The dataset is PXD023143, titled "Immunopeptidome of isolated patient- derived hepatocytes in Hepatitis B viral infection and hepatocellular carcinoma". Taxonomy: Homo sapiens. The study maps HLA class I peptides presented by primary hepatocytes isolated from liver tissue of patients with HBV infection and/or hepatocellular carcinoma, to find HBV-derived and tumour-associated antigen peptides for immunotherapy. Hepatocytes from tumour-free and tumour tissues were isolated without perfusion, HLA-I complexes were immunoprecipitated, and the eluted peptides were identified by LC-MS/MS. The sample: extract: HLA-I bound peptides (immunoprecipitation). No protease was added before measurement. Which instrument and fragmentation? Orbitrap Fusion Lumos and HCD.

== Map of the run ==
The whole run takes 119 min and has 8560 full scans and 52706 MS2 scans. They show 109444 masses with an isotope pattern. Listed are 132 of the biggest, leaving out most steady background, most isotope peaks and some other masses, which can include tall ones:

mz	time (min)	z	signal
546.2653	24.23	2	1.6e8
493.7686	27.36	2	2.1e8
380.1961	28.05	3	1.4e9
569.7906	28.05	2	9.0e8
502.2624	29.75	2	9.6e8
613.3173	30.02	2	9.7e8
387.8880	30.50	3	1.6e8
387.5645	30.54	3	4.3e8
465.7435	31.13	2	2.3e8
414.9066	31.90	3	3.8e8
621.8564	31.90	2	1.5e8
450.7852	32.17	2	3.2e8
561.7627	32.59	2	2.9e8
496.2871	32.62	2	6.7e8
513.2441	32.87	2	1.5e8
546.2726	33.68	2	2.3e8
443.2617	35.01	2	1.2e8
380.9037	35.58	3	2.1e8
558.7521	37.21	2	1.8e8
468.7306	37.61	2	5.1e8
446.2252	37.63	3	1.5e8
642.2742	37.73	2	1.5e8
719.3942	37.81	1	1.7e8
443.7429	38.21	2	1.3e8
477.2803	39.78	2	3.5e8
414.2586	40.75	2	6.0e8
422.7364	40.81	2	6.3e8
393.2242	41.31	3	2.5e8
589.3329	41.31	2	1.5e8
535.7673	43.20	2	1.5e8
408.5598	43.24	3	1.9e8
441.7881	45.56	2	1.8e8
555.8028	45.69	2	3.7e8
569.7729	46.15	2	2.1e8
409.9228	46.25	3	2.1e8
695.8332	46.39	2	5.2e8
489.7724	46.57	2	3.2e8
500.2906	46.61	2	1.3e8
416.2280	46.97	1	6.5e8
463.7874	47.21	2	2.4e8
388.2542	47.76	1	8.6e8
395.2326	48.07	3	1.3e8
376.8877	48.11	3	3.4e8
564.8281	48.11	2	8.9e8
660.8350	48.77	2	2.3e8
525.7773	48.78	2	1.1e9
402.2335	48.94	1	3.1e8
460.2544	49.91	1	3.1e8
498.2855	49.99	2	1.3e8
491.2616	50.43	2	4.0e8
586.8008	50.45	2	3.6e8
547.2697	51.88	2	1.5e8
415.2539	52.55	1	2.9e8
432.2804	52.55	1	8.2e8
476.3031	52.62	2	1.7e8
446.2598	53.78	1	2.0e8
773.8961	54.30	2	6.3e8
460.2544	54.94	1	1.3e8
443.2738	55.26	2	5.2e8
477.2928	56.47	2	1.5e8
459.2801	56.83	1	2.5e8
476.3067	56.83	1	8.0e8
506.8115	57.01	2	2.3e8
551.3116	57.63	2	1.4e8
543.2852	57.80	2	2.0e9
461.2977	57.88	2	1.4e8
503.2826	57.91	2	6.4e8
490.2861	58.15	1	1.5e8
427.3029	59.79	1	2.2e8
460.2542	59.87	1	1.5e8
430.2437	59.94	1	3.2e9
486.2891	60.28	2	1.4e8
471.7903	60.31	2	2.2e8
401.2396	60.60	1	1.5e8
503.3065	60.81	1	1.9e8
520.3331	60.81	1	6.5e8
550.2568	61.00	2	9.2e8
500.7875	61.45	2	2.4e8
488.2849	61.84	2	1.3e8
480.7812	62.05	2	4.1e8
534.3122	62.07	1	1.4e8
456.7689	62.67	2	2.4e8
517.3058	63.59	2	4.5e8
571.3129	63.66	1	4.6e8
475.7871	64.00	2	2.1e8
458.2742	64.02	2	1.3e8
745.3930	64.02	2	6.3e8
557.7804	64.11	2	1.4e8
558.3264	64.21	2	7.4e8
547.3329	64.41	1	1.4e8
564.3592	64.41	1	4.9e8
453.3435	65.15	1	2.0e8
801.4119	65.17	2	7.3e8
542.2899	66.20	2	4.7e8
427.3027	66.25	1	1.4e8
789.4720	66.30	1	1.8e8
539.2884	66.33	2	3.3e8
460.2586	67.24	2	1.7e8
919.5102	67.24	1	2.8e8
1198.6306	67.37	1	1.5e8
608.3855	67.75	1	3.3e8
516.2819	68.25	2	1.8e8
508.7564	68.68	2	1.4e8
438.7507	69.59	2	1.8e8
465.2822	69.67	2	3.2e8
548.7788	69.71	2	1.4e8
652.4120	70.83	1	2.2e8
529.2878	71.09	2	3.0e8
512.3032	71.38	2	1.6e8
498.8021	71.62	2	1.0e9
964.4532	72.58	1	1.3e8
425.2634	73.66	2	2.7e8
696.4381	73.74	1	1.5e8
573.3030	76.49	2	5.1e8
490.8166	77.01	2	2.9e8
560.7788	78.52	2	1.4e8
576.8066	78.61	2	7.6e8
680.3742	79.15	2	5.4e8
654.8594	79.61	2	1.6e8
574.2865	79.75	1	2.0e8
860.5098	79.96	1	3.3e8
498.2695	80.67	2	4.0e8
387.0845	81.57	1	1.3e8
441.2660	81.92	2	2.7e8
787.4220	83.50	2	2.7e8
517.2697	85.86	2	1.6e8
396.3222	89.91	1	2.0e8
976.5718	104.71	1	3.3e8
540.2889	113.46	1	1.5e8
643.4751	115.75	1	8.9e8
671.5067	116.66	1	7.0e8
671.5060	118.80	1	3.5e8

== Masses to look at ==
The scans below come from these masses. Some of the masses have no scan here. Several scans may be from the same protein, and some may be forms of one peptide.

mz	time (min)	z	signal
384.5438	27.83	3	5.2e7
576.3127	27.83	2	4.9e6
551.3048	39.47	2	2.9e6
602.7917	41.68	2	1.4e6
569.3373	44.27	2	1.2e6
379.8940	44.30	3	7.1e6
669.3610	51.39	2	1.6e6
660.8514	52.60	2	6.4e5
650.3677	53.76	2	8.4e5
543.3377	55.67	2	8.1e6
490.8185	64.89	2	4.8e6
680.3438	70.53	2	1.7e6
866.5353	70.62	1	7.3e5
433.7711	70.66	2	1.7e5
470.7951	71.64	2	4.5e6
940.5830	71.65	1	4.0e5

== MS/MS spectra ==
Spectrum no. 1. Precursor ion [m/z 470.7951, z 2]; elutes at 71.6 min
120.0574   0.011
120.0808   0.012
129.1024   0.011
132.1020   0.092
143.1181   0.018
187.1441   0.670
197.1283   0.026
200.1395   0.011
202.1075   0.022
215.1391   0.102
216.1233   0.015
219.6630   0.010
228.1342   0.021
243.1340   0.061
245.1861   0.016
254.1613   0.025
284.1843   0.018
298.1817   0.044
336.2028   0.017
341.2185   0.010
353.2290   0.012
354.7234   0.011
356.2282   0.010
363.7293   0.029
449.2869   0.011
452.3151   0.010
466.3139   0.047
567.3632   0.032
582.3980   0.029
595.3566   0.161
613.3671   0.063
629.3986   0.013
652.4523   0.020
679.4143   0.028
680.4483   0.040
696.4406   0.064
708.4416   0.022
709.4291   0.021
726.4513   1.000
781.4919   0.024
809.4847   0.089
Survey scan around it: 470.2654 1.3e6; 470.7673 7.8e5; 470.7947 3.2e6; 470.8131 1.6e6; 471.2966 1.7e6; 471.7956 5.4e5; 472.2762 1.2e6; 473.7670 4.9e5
Top candidate: TLPRVLEI [99%]
Source protein: Protein THEMIS (THEMIS, Q8N1K5)
Ion assignments:
132.1020 → y1
187.1441 → a2
197.1283 → b2-18
215.1391 → b2
243.1340 → y2-18
254.1613 → int. PR
284.1843 → b5(2+)
353.2290 → int. PRV
354.7234 → y6-18(2+)
363.7293 → y6(2+)
466.3139 → int. LPRV
567.3632 → b5
595.3566 → int. PRVLE
629.3986 → y5
652.4523 → a6
680.4483 → b6
708.4416 → y6-18
709.4291 → y6-17
726.4513 → y6
781.4919 → a7
809.4847 → b7

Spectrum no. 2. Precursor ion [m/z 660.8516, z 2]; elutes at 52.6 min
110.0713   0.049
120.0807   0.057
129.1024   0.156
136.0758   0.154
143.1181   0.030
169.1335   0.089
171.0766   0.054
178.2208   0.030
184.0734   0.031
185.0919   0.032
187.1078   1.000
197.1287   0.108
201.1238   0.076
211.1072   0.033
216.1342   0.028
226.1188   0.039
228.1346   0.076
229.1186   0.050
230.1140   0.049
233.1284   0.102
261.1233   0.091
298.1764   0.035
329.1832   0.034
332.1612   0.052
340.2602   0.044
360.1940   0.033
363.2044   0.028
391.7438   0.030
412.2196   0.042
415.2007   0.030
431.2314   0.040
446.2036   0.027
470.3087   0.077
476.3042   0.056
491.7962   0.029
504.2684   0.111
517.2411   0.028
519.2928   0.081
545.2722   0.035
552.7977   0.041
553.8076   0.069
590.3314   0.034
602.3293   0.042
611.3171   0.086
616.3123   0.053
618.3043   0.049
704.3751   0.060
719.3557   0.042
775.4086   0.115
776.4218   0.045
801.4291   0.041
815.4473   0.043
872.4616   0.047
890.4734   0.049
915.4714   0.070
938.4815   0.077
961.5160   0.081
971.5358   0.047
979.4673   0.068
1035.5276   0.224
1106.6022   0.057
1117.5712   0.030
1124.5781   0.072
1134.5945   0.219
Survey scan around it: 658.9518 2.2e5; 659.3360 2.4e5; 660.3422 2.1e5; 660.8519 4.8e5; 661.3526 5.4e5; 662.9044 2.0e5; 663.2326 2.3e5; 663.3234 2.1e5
Top candidate: VPYANAKGIGYPA [99%]
Source protein: Myelin-associated neurite-outgrowth inhibitor (FAM168B, A1KXE4)
Ion assignments:
136.0758 → imm(Y)
169.1335 → a2
187.1078 → y2
197.1287 → b2
228.1346 → int. GIG
233.1284 → int. PY-28
261.1233 → int. PY
332.1612 → y3-18
360.1940 → b3
431.2314 → b4
446.2036 → int. PYAN
517.2411 → int. PYANA
545.2722 → b5
611.3171 → y12(2+)
616.3123 → b6
776.4218 → y8
801.4291 → b8
890.4734 → y9
961.5160 → y10
971.5358 → b10
1106.6022 → a11
1117.5712 → b11-17
1124.5781 → y11
1134.5945 → b11

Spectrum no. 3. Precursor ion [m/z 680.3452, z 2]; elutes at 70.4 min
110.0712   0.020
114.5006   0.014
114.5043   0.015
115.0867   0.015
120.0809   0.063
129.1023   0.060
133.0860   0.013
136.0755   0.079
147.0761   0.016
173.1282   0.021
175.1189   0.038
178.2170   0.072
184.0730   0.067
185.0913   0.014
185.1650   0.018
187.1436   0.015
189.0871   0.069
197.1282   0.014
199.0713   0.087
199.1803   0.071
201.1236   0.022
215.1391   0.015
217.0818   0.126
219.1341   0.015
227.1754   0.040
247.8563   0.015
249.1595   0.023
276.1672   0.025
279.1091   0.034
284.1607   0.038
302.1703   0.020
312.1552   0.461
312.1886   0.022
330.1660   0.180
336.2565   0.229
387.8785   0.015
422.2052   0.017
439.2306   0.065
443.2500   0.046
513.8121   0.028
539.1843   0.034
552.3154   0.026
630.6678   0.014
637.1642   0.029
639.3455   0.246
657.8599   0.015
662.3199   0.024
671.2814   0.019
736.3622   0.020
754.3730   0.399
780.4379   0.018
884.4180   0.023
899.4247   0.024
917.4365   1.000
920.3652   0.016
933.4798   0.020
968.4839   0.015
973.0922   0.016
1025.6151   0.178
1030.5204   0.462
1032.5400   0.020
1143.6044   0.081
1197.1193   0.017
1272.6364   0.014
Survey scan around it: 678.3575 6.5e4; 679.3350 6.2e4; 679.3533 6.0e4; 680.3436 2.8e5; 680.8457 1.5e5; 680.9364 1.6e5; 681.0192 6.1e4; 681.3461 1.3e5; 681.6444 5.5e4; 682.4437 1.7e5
Top candidate: DTLLYDSLYTR [99%]
Source protein: Guanine nucleotide exchange factor subunit RIC1 (RIC1, Q4ADV7)
Ion assignments:
136.0755 → imm(Y)
173.1282 → int. SL-28
175.1189 → y1
187.1436 → int. TL-28
189.0871 → a2
197.1282 → int. TL-18
199.0713 → b2-18
199.1803 → int. LL-28
201.1236 → int. SL
215.1391 → int. TL
217.0818 → b2
227.1754 → int. LL
276.1672 → y2
302.1703 → a3
312.1552 → b3-18
330.1660 → b3
422.2052 → y3-17
439.2306 → y3
443.2500 → b4
552.3154 → y4
639.3455 → y5
736.3622 → y6-18
754.3730 → y6
899.4247 → y7-18
917.4365 → y7
1030.5204 → y8
1143.6044 → y9

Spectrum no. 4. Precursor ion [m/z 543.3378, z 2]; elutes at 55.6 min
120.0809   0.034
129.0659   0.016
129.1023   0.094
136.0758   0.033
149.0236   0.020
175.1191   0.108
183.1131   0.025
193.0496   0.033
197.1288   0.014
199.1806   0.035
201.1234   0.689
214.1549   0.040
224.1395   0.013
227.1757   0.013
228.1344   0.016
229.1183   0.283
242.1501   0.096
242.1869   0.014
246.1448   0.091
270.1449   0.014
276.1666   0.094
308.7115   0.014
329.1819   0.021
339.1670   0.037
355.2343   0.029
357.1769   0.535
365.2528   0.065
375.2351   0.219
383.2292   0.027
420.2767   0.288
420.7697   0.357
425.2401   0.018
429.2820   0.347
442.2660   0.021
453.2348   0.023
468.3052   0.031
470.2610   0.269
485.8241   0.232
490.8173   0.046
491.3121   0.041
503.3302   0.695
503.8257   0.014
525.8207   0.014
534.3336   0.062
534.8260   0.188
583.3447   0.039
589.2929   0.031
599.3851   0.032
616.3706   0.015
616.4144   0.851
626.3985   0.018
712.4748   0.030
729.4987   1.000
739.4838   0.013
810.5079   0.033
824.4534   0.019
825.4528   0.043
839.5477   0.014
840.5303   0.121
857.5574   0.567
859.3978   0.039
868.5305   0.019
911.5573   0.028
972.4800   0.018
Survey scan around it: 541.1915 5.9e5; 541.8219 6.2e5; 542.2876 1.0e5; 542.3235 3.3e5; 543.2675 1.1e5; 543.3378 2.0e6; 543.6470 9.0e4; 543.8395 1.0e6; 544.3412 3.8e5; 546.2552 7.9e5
Top candidate: DLQLIKVTR [99%]
Source protein: Metal transporter CNNM3 (CNNM3, Q8NE01)
Ion assignments:
175.1191 → y1
199.1806 → int. LI-28
201.1234 → a2
214.1549 → int. LQ-28
227.1757 → int. LI
229.1183 → b2
242.1501 → int. LQ
242.1869 → int. IK
276.1666 → y2
308.7115 → y5(2+)
329.1819 → a3
339.1670 → b3-18
355.2343 → int. LQL
357.1769 → b3
365.2528 → y6(2+)
375.2351 → y3
420.2767 → y7-18(2+)
420.7697 → y7-17(2+)
429.2820 → y7(2+)
442.2660 → a4
453.2348 → b4-17
470.2610 → b4
485.8241 → y8(2+)
503.3302 → y4
534.3336 → parent-18(2+)
534.8260 → parent-17(2+)
583.3447 → b5
599.3851 → y5-17
616.4144 → y5
712.4748 → y6-17
729.4987 → y6
810.5079 → b7
839.5477 → y7-18
840.5303 → y7-17
857.5574 → y7
911.5573 → b8

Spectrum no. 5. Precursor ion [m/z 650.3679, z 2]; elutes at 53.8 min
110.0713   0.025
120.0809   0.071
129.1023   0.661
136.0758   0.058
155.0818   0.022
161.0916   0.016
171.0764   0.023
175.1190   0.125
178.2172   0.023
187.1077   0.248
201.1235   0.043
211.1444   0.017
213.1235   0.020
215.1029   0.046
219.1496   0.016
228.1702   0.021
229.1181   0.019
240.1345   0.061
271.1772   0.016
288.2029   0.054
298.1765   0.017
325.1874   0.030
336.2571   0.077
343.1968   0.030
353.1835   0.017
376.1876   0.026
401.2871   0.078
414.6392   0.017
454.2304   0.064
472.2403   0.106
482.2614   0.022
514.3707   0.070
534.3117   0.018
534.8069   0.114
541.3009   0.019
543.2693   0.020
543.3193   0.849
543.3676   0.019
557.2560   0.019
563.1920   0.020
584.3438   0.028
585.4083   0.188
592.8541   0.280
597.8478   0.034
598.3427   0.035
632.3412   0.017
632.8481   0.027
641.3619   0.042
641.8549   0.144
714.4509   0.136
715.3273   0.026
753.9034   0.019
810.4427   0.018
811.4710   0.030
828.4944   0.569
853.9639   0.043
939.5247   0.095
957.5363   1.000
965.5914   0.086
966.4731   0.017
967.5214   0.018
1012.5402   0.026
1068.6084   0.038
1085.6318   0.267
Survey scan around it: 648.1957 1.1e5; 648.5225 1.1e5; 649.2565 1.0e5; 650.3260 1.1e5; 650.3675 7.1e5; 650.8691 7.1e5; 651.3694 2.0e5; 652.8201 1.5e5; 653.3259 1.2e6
Top candidate: DVKENEALLLR [99%]
Source protein: Fermitin family homolog 2 (FERMT2, Q96AC1)
Ion assignments:
175.1190 → y1
187.1077 → a2
215.1029 → b2
228.1702 → int. VK
271.1772 → y2-17
288.2029 → y2
325.1874 → b3-18
343.1968 → b3
401.2871 → y3
454.2304 → b4-18
472.2403 → b4
514.3707 → y4
534.3117 → y9-18(2+)
534.8069 → y9-17(2+)
543.3193 → y9(2+)
584.3438 → y10-17(2+)
585.4083 → y5
592.8541 → y10(2+)
641.3619 → parent-18(2+)
641.8549 → parent-17(2+)
714.4509 → y6
715.3273 → b6
811.4710 → y7-17
828.4944 → y7
939.5247 → y8-18
957.5363 → y8
1012.5402 → b9
1068.6084 → y9-17
1085.6318 → y9

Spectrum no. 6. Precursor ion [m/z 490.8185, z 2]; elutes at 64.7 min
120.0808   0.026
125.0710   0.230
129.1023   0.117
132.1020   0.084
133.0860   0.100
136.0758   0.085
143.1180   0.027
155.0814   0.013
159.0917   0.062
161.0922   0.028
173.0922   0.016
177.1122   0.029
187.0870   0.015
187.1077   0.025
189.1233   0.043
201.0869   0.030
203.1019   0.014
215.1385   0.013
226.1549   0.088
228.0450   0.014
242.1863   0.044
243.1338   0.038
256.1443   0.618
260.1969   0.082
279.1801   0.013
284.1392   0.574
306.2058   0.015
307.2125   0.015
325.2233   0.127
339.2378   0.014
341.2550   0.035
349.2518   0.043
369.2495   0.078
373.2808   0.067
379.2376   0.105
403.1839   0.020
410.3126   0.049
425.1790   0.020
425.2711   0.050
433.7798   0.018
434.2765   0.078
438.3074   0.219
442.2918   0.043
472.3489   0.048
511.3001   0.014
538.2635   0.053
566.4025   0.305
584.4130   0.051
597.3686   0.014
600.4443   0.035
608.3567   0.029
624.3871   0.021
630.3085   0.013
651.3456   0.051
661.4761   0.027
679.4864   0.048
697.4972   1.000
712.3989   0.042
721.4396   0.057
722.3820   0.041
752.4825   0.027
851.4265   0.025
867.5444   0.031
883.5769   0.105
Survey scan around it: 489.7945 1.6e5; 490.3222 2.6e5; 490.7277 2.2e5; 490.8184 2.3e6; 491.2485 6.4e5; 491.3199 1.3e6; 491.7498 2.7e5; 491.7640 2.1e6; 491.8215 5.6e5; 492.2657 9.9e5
Top candidate: PWPKVLKI [99%]
Source protein: Protein 4.1 (EPB41, P11171)
Ion assignments:
132.1020 → y1
159.0917 → imm(W)
226.1549 → int. PK
242.1863 → y2-18
256.1443 → a2
260.1969 → y2
284.1392 → b2
325.2233 → int. PKV
341.2550 → int. KVL
349.2518 → y6(2+)
373.2808 → y3
425.2711 → b7(2+)
433.7798 → y7-17(2+)
438.3074 → int. PKVL
442.2918 → y7(2+)
472.3489 → y4
511.3001 → int. WPKV
566.4025 → int. PKVLK
600.4443 → y5
608.3567 → b5
697.4972 → y6
721.4396 → b6
883.5769 → y7

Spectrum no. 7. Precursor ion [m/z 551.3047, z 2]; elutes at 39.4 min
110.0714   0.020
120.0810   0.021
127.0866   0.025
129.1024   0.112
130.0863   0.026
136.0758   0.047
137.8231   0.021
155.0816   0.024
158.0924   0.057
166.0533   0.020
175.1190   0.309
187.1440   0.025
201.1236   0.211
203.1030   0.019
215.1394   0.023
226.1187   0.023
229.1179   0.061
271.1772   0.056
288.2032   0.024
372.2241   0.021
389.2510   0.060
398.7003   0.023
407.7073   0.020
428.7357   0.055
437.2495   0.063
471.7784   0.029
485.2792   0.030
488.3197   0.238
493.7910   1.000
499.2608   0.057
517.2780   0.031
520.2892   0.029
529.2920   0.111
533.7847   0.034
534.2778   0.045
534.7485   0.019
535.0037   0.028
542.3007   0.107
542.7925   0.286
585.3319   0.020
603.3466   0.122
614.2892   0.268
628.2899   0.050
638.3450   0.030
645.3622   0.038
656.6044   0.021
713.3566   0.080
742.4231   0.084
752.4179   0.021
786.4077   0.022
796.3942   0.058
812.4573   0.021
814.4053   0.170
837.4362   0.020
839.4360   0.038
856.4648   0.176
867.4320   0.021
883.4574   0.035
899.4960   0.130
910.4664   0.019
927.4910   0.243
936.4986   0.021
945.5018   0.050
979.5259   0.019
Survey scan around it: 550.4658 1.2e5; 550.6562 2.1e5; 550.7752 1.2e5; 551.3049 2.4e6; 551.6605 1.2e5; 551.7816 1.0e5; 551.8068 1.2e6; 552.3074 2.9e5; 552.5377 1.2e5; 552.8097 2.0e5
Top candidate: DLNRDVTLR [99%]
Source protein: Fermitin family homolog 2 (FERMT2, Q96AC1)
Ion assignments:
158.0924 → y1-17
175.1190 → y1
187.1440 → int. TL-28
201.1236 → a2
215.1394 → int. TL
229.1179 → b2
271.1772 → y2-17
288.2032 → y2
372.2241 → y3-17
389.2510 → y3
398.7003 → b7-18(2+)
407.7073 → b7(2+)
428.7357 → y7-17(2+)
437.2495 → y7(2+)
485.2792 → y8-17(2+)
488.3197 → y4
493.7910 → y8(2+)
499.2608 → b4
542.3007 → parent-18(2+)
542.7925 → parent-17(2+)
585.3319 → y5-18
603.3466 → y5
614.2892 → b5
713.3566 → b6
742.4231 → y6-17
786.4077 → a7
796.3942 → b7-18
814.4053 → b7
856.4648 → y7-17
899.4960 → a8
910.4664 → b8-17
927.4910 → b8

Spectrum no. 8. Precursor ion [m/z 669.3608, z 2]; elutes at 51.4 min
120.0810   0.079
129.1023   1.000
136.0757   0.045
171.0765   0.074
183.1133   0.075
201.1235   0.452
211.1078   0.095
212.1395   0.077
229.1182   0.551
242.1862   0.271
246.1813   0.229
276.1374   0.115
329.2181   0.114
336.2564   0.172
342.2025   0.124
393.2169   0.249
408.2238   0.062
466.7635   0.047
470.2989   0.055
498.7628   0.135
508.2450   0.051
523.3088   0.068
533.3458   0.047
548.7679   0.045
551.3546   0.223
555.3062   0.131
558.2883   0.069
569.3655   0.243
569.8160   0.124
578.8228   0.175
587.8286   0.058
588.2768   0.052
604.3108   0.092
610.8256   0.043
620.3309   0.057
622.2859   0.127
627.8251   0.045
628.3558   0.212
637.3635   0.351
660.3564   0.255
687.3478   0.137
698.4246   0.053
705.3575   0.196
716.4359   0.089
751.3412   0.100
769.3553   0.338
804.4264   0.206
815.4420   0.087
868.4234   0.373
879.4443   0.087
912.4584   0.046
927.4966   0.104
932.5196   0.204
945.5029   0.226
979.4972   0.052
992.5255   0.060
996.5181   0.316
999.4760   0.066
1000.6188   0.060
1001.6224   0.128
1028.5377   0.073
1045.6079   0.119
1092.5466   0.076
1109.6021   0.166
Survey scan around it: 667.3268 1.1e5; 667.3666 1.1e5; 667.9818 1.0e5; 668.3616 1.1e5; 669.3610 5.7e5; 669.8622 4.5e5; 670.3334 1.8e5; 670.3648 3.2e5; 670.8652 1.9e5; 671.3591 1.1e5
Top candidate: EVIKVFNDM[+15.9949]KV [99%]
Source protein: Cofilin-2 (CFL2, Q9Y281)
Ion assignments:
120.0810 → imm(F)
201.1235 → a2
211.1078 → b2-18
229.1182 → b2
242.1862 → int. IK
246.1813 → y2
276.1374 → int. M[+15.9949]K
329.2181 → y3-64
342.2025 → b3
393.2169 → y3
466.7635 → y8-64(2+)
470.2989 → b4
498.7628 → y8(2+)
508.2450 → y4
523.3088 → y9-64(2+)
551.3546 → b5-18
555.3062 → y9(2+)
558.2883 → y5-64
569.3655 → b5
610.8256 → b10(2+)
622.2859 → y5
637.3635 → parent-64(2+)
660.3564 → parent-18(2+)
698.4246 → b6-18
705.3575 → y6-64
716.4359 → b6
751.3412 → y6-18
769.3553 → y6
804.4264 → y7-64
868.4234 → y7
927.4966 → b8-18
932.5196 → y8-64
945.5029 → b8
979.4972 → y8-17
996.5181 → y8
1028.5377 → b9-64
1045.6079 → y9-64
1092.5466 → b9
1109.6021 → y9

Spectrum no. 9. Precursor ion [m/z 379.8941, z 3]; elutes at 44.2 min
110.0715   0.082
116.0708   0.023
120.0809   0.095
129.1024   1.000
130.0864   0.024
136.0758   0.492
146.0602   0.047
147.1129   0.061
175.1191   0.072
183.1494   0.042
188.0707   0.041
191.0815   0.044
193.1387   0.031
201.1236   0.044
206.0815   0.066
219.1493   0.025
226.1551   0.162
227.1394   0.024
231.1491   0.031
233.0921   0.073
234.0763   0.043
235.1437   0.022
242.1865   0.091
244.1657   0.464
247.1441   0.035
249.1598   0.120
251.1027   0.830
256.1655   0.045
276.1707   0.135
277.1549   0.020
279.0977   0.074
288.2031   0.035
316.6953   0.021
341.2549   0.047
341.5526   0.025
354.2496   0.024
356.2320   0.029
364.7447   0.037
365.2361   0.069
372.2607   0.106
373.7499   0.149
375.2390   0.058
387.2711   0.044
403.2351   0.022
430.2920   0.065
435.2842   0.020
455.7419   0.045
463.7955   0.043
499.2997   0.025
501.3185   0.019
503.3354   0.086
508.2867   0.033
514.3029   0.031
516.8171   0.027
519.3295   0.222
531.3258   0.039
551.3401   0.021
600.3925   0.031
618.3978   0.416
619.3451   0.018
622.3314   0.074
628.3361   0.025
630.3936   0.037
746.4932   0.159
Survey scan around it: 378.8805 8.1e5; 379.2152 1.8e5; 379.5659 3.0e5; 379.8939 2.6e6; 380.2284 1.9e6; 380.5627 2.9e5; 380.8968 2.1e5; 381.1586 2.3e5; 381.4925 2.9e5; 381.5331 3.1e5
Top candidate: DYIKVFKPK [99%]
Source protein: Fermitin family homolog 2 (FERMT2, Q96AC1)
Ion assignments:
120.0809 → imm(F)
129.1024 → y1-18
130.0864 → y1-17
136.0758 → imm(Y)
147.1129 → y1
219.1493 → int. VF-28
226.1551 → y2-18
227.1394 → y2-17
242.1865 → int. IK
244.1657 → y2
247.1441 → int. VF
249.1598 → int. YI-28
251.1027 → a2
276.1707 → int. FK
277.1549 → int. YI
279.0977 → b2
341.2549 → int. IKV
341.5526 → y8(3+)
354.2496 → y3-18
365.2361 → y6-17(2+)
372.2607 → y3
373.7499 → y6(2+)
375.2390 → int. KVF
430.2920 → y7(2+)
501.3185 → y4-18
503.3354 → int. KVFK
519.3295 → y4
618.3978 → y5
619.3451 → b5
746.4932 → y6

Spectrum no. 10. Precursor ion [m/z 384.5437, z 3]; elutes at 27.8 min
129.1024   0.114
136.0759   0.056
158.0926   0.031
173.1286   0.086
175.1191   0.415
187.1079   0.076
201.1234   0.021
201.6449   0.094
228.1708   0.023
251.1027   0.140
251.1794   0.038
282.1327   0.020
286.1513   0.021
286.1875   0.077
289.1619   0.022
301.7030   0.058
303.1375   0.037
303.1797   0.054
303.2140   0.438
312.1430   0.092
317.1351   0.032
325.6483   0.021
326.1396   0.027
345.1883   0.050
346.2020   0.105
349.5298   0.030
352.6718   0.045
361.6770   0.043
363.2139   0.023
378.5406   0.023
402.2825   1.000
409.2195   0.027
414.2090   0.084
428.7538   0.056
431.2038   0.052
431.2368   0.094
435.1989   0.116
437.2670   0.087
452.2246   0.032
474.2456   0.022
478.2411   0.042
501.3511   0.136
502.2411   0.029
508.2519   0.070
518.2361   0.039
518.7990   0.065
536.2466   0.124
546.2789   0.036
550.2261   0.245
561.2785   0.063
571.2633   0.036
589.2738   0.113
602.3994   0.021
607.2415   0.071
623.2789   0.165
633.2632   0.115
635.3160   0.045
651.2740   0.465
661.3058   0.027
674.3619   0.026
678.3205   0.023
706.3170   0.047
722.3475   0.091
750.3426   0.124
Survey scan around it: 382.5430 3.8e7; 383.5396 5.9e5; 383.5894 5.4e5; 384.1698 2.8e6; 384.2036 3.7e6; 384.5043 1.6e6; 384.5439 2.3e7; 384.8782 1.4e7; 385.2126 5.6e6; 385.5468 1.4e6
Top candidate: DYRDTVVKR [99%]
Source protein: Metal transporter CNNM3 (CNNM3, Q8NE01)
Ion assignments:
136.0759 → imm(Y)
158.0926 → y1-17
173.1286 → int. TV-28
175.1191 → y1
201.1234 → int. TV
201.6449 → y3(2+)
228.1708 → int. VK
251.1027 → a2
251.1794 → y4(2+)
286.1875 → y2-17
301.7030 → y5(2+)
303.2140 → y2
317.1351 → b5-18(2+)
326.1396 → b5(2+)
346.2020 → y8(3+)
378.5406 → parent-18(3+)
402.2825 → y3
428.7538 → y7-17(2+)
435.1989 → b3
437.2670 → y7(2+)
501.3511 → y4
518.7990 → y8(2+)
536.2466 → int. YRDT
550.2261 → b4
602.3994 → y5
623.2789 → a5
633.2632 → b5-18
651.2740 → b5
722.3475 → a6
750.3426 → b6

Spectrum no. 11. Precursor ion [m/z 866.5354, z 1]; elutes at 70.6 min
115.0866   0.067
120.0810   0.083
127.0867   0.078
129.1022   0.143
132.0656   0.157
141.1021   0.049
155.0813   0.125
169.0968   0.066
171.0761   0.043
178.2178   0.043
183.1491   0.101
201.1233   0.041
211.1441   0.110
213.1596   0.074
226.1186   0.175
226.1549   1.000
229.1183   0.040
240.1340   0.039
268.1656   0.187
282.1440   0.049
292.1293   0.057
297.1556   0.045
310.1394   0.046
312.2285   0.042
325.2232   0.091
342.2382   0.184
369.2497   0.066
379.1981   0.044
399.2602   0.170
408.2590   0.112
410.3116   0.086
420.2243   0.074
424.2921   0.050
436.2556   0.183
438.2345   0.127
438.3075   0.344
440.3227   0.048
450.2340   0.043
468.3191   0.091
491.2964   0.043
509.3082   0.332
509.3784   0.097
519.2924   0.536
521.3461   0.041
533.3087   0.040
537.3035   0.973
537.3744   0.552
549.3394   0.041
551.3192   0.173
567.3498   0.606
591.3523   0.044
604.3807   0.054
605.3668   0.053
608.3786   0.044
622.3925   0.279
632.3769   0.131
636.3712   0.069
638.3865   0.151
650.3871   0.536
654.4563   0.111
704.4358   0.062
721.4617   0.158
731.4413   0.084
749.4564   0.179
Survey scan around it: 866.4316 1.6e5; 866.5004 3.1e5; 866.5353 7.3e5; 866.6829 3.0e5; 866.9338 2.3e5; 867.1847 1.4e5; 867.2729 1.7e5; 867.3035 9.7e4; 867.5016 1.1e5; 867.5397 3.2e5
Top candidate: [-17.0265]-QTPKVLVV [95%]
Source protein: AT-rich interactive domain-containing protein 5B (ARID5B, Q14865)
Ion assignments:
282.1440 → a3
310.1394 → b3
312.2285 → y3-18
325.2232 → int. PKV
420.2243 → b4-18
438.2345 → b4
438.3075 → int. PKVL
440.3227 → int. KVLV
509.3082 → a5
519.2924 → b5-18
537.3035 → b5
537.3744 → int. PKVLV
622.3925 → a6
632.3769 → b6-18
650.3871 → b6
654.4563 → y6
721.4617 → a7
731.4413 → b7-18
749.4564 → b7

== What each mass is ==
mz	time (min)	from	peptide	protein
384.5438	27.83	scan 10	DYRDTVVKR	CNNM3
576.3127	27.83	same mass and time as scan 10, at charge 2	DYRDTVVKR	CNNM3
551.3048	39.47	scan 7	DLNRDVTLR	FERMT2
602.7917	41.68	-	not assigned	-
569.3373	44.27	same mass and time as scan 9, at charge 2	DYIKVFKPK	FERMT2
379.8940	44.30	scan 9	DYIKVFKPK	FERMT2
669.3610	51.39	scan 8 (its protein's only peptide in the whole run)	EVIKVFNDM[+15.9949]KV	CFL2 (rests on one peptide)
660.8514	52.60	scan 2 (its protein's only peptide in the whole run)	VPYANAKGIGYPA	FAM168B (rests on one peptide)
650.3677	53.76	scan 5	DVKENEALLLR	FERMT2
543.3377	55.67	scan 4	DLQLIKVTR	CNNM3
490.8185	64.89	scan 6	PWPKVLKI	EPB41
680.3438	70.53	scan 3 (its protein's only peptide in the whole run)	DTLLYDSLYTR	RIC1 (rests on one peptide)
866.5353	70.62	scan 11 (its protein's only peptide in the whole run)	[-17.0265]-QTPKVLVV	ARID5B (rests on one peptide)
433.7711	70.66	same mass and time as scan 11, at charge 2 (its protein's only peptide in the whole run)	[-17.0265]-QTPKVLVV	ARID5B (rests on one peptide)
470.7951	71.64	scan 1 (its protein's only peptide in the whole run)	TLPRVLEI	THEMIS (rests on one peptide)
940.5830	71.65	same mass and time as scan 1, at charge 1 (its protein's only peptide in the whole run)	TLPRVLEI	THEMIS (rests on one peptide)

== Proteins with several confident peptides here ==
- Scans 4 and 10: 2 peptides of Metal transporter CNNM3 (CNNM3, Q8NE01). These scans cover residues 455-463 and 635-643 of its 707 residues.
- Scans 5, 7 and 9: 3 peptides of Fermitin family homolog 2 (FERMT2, Q96AC1). These scans cover residues 26-34, 263-273 and 377-385 of its 680 residues.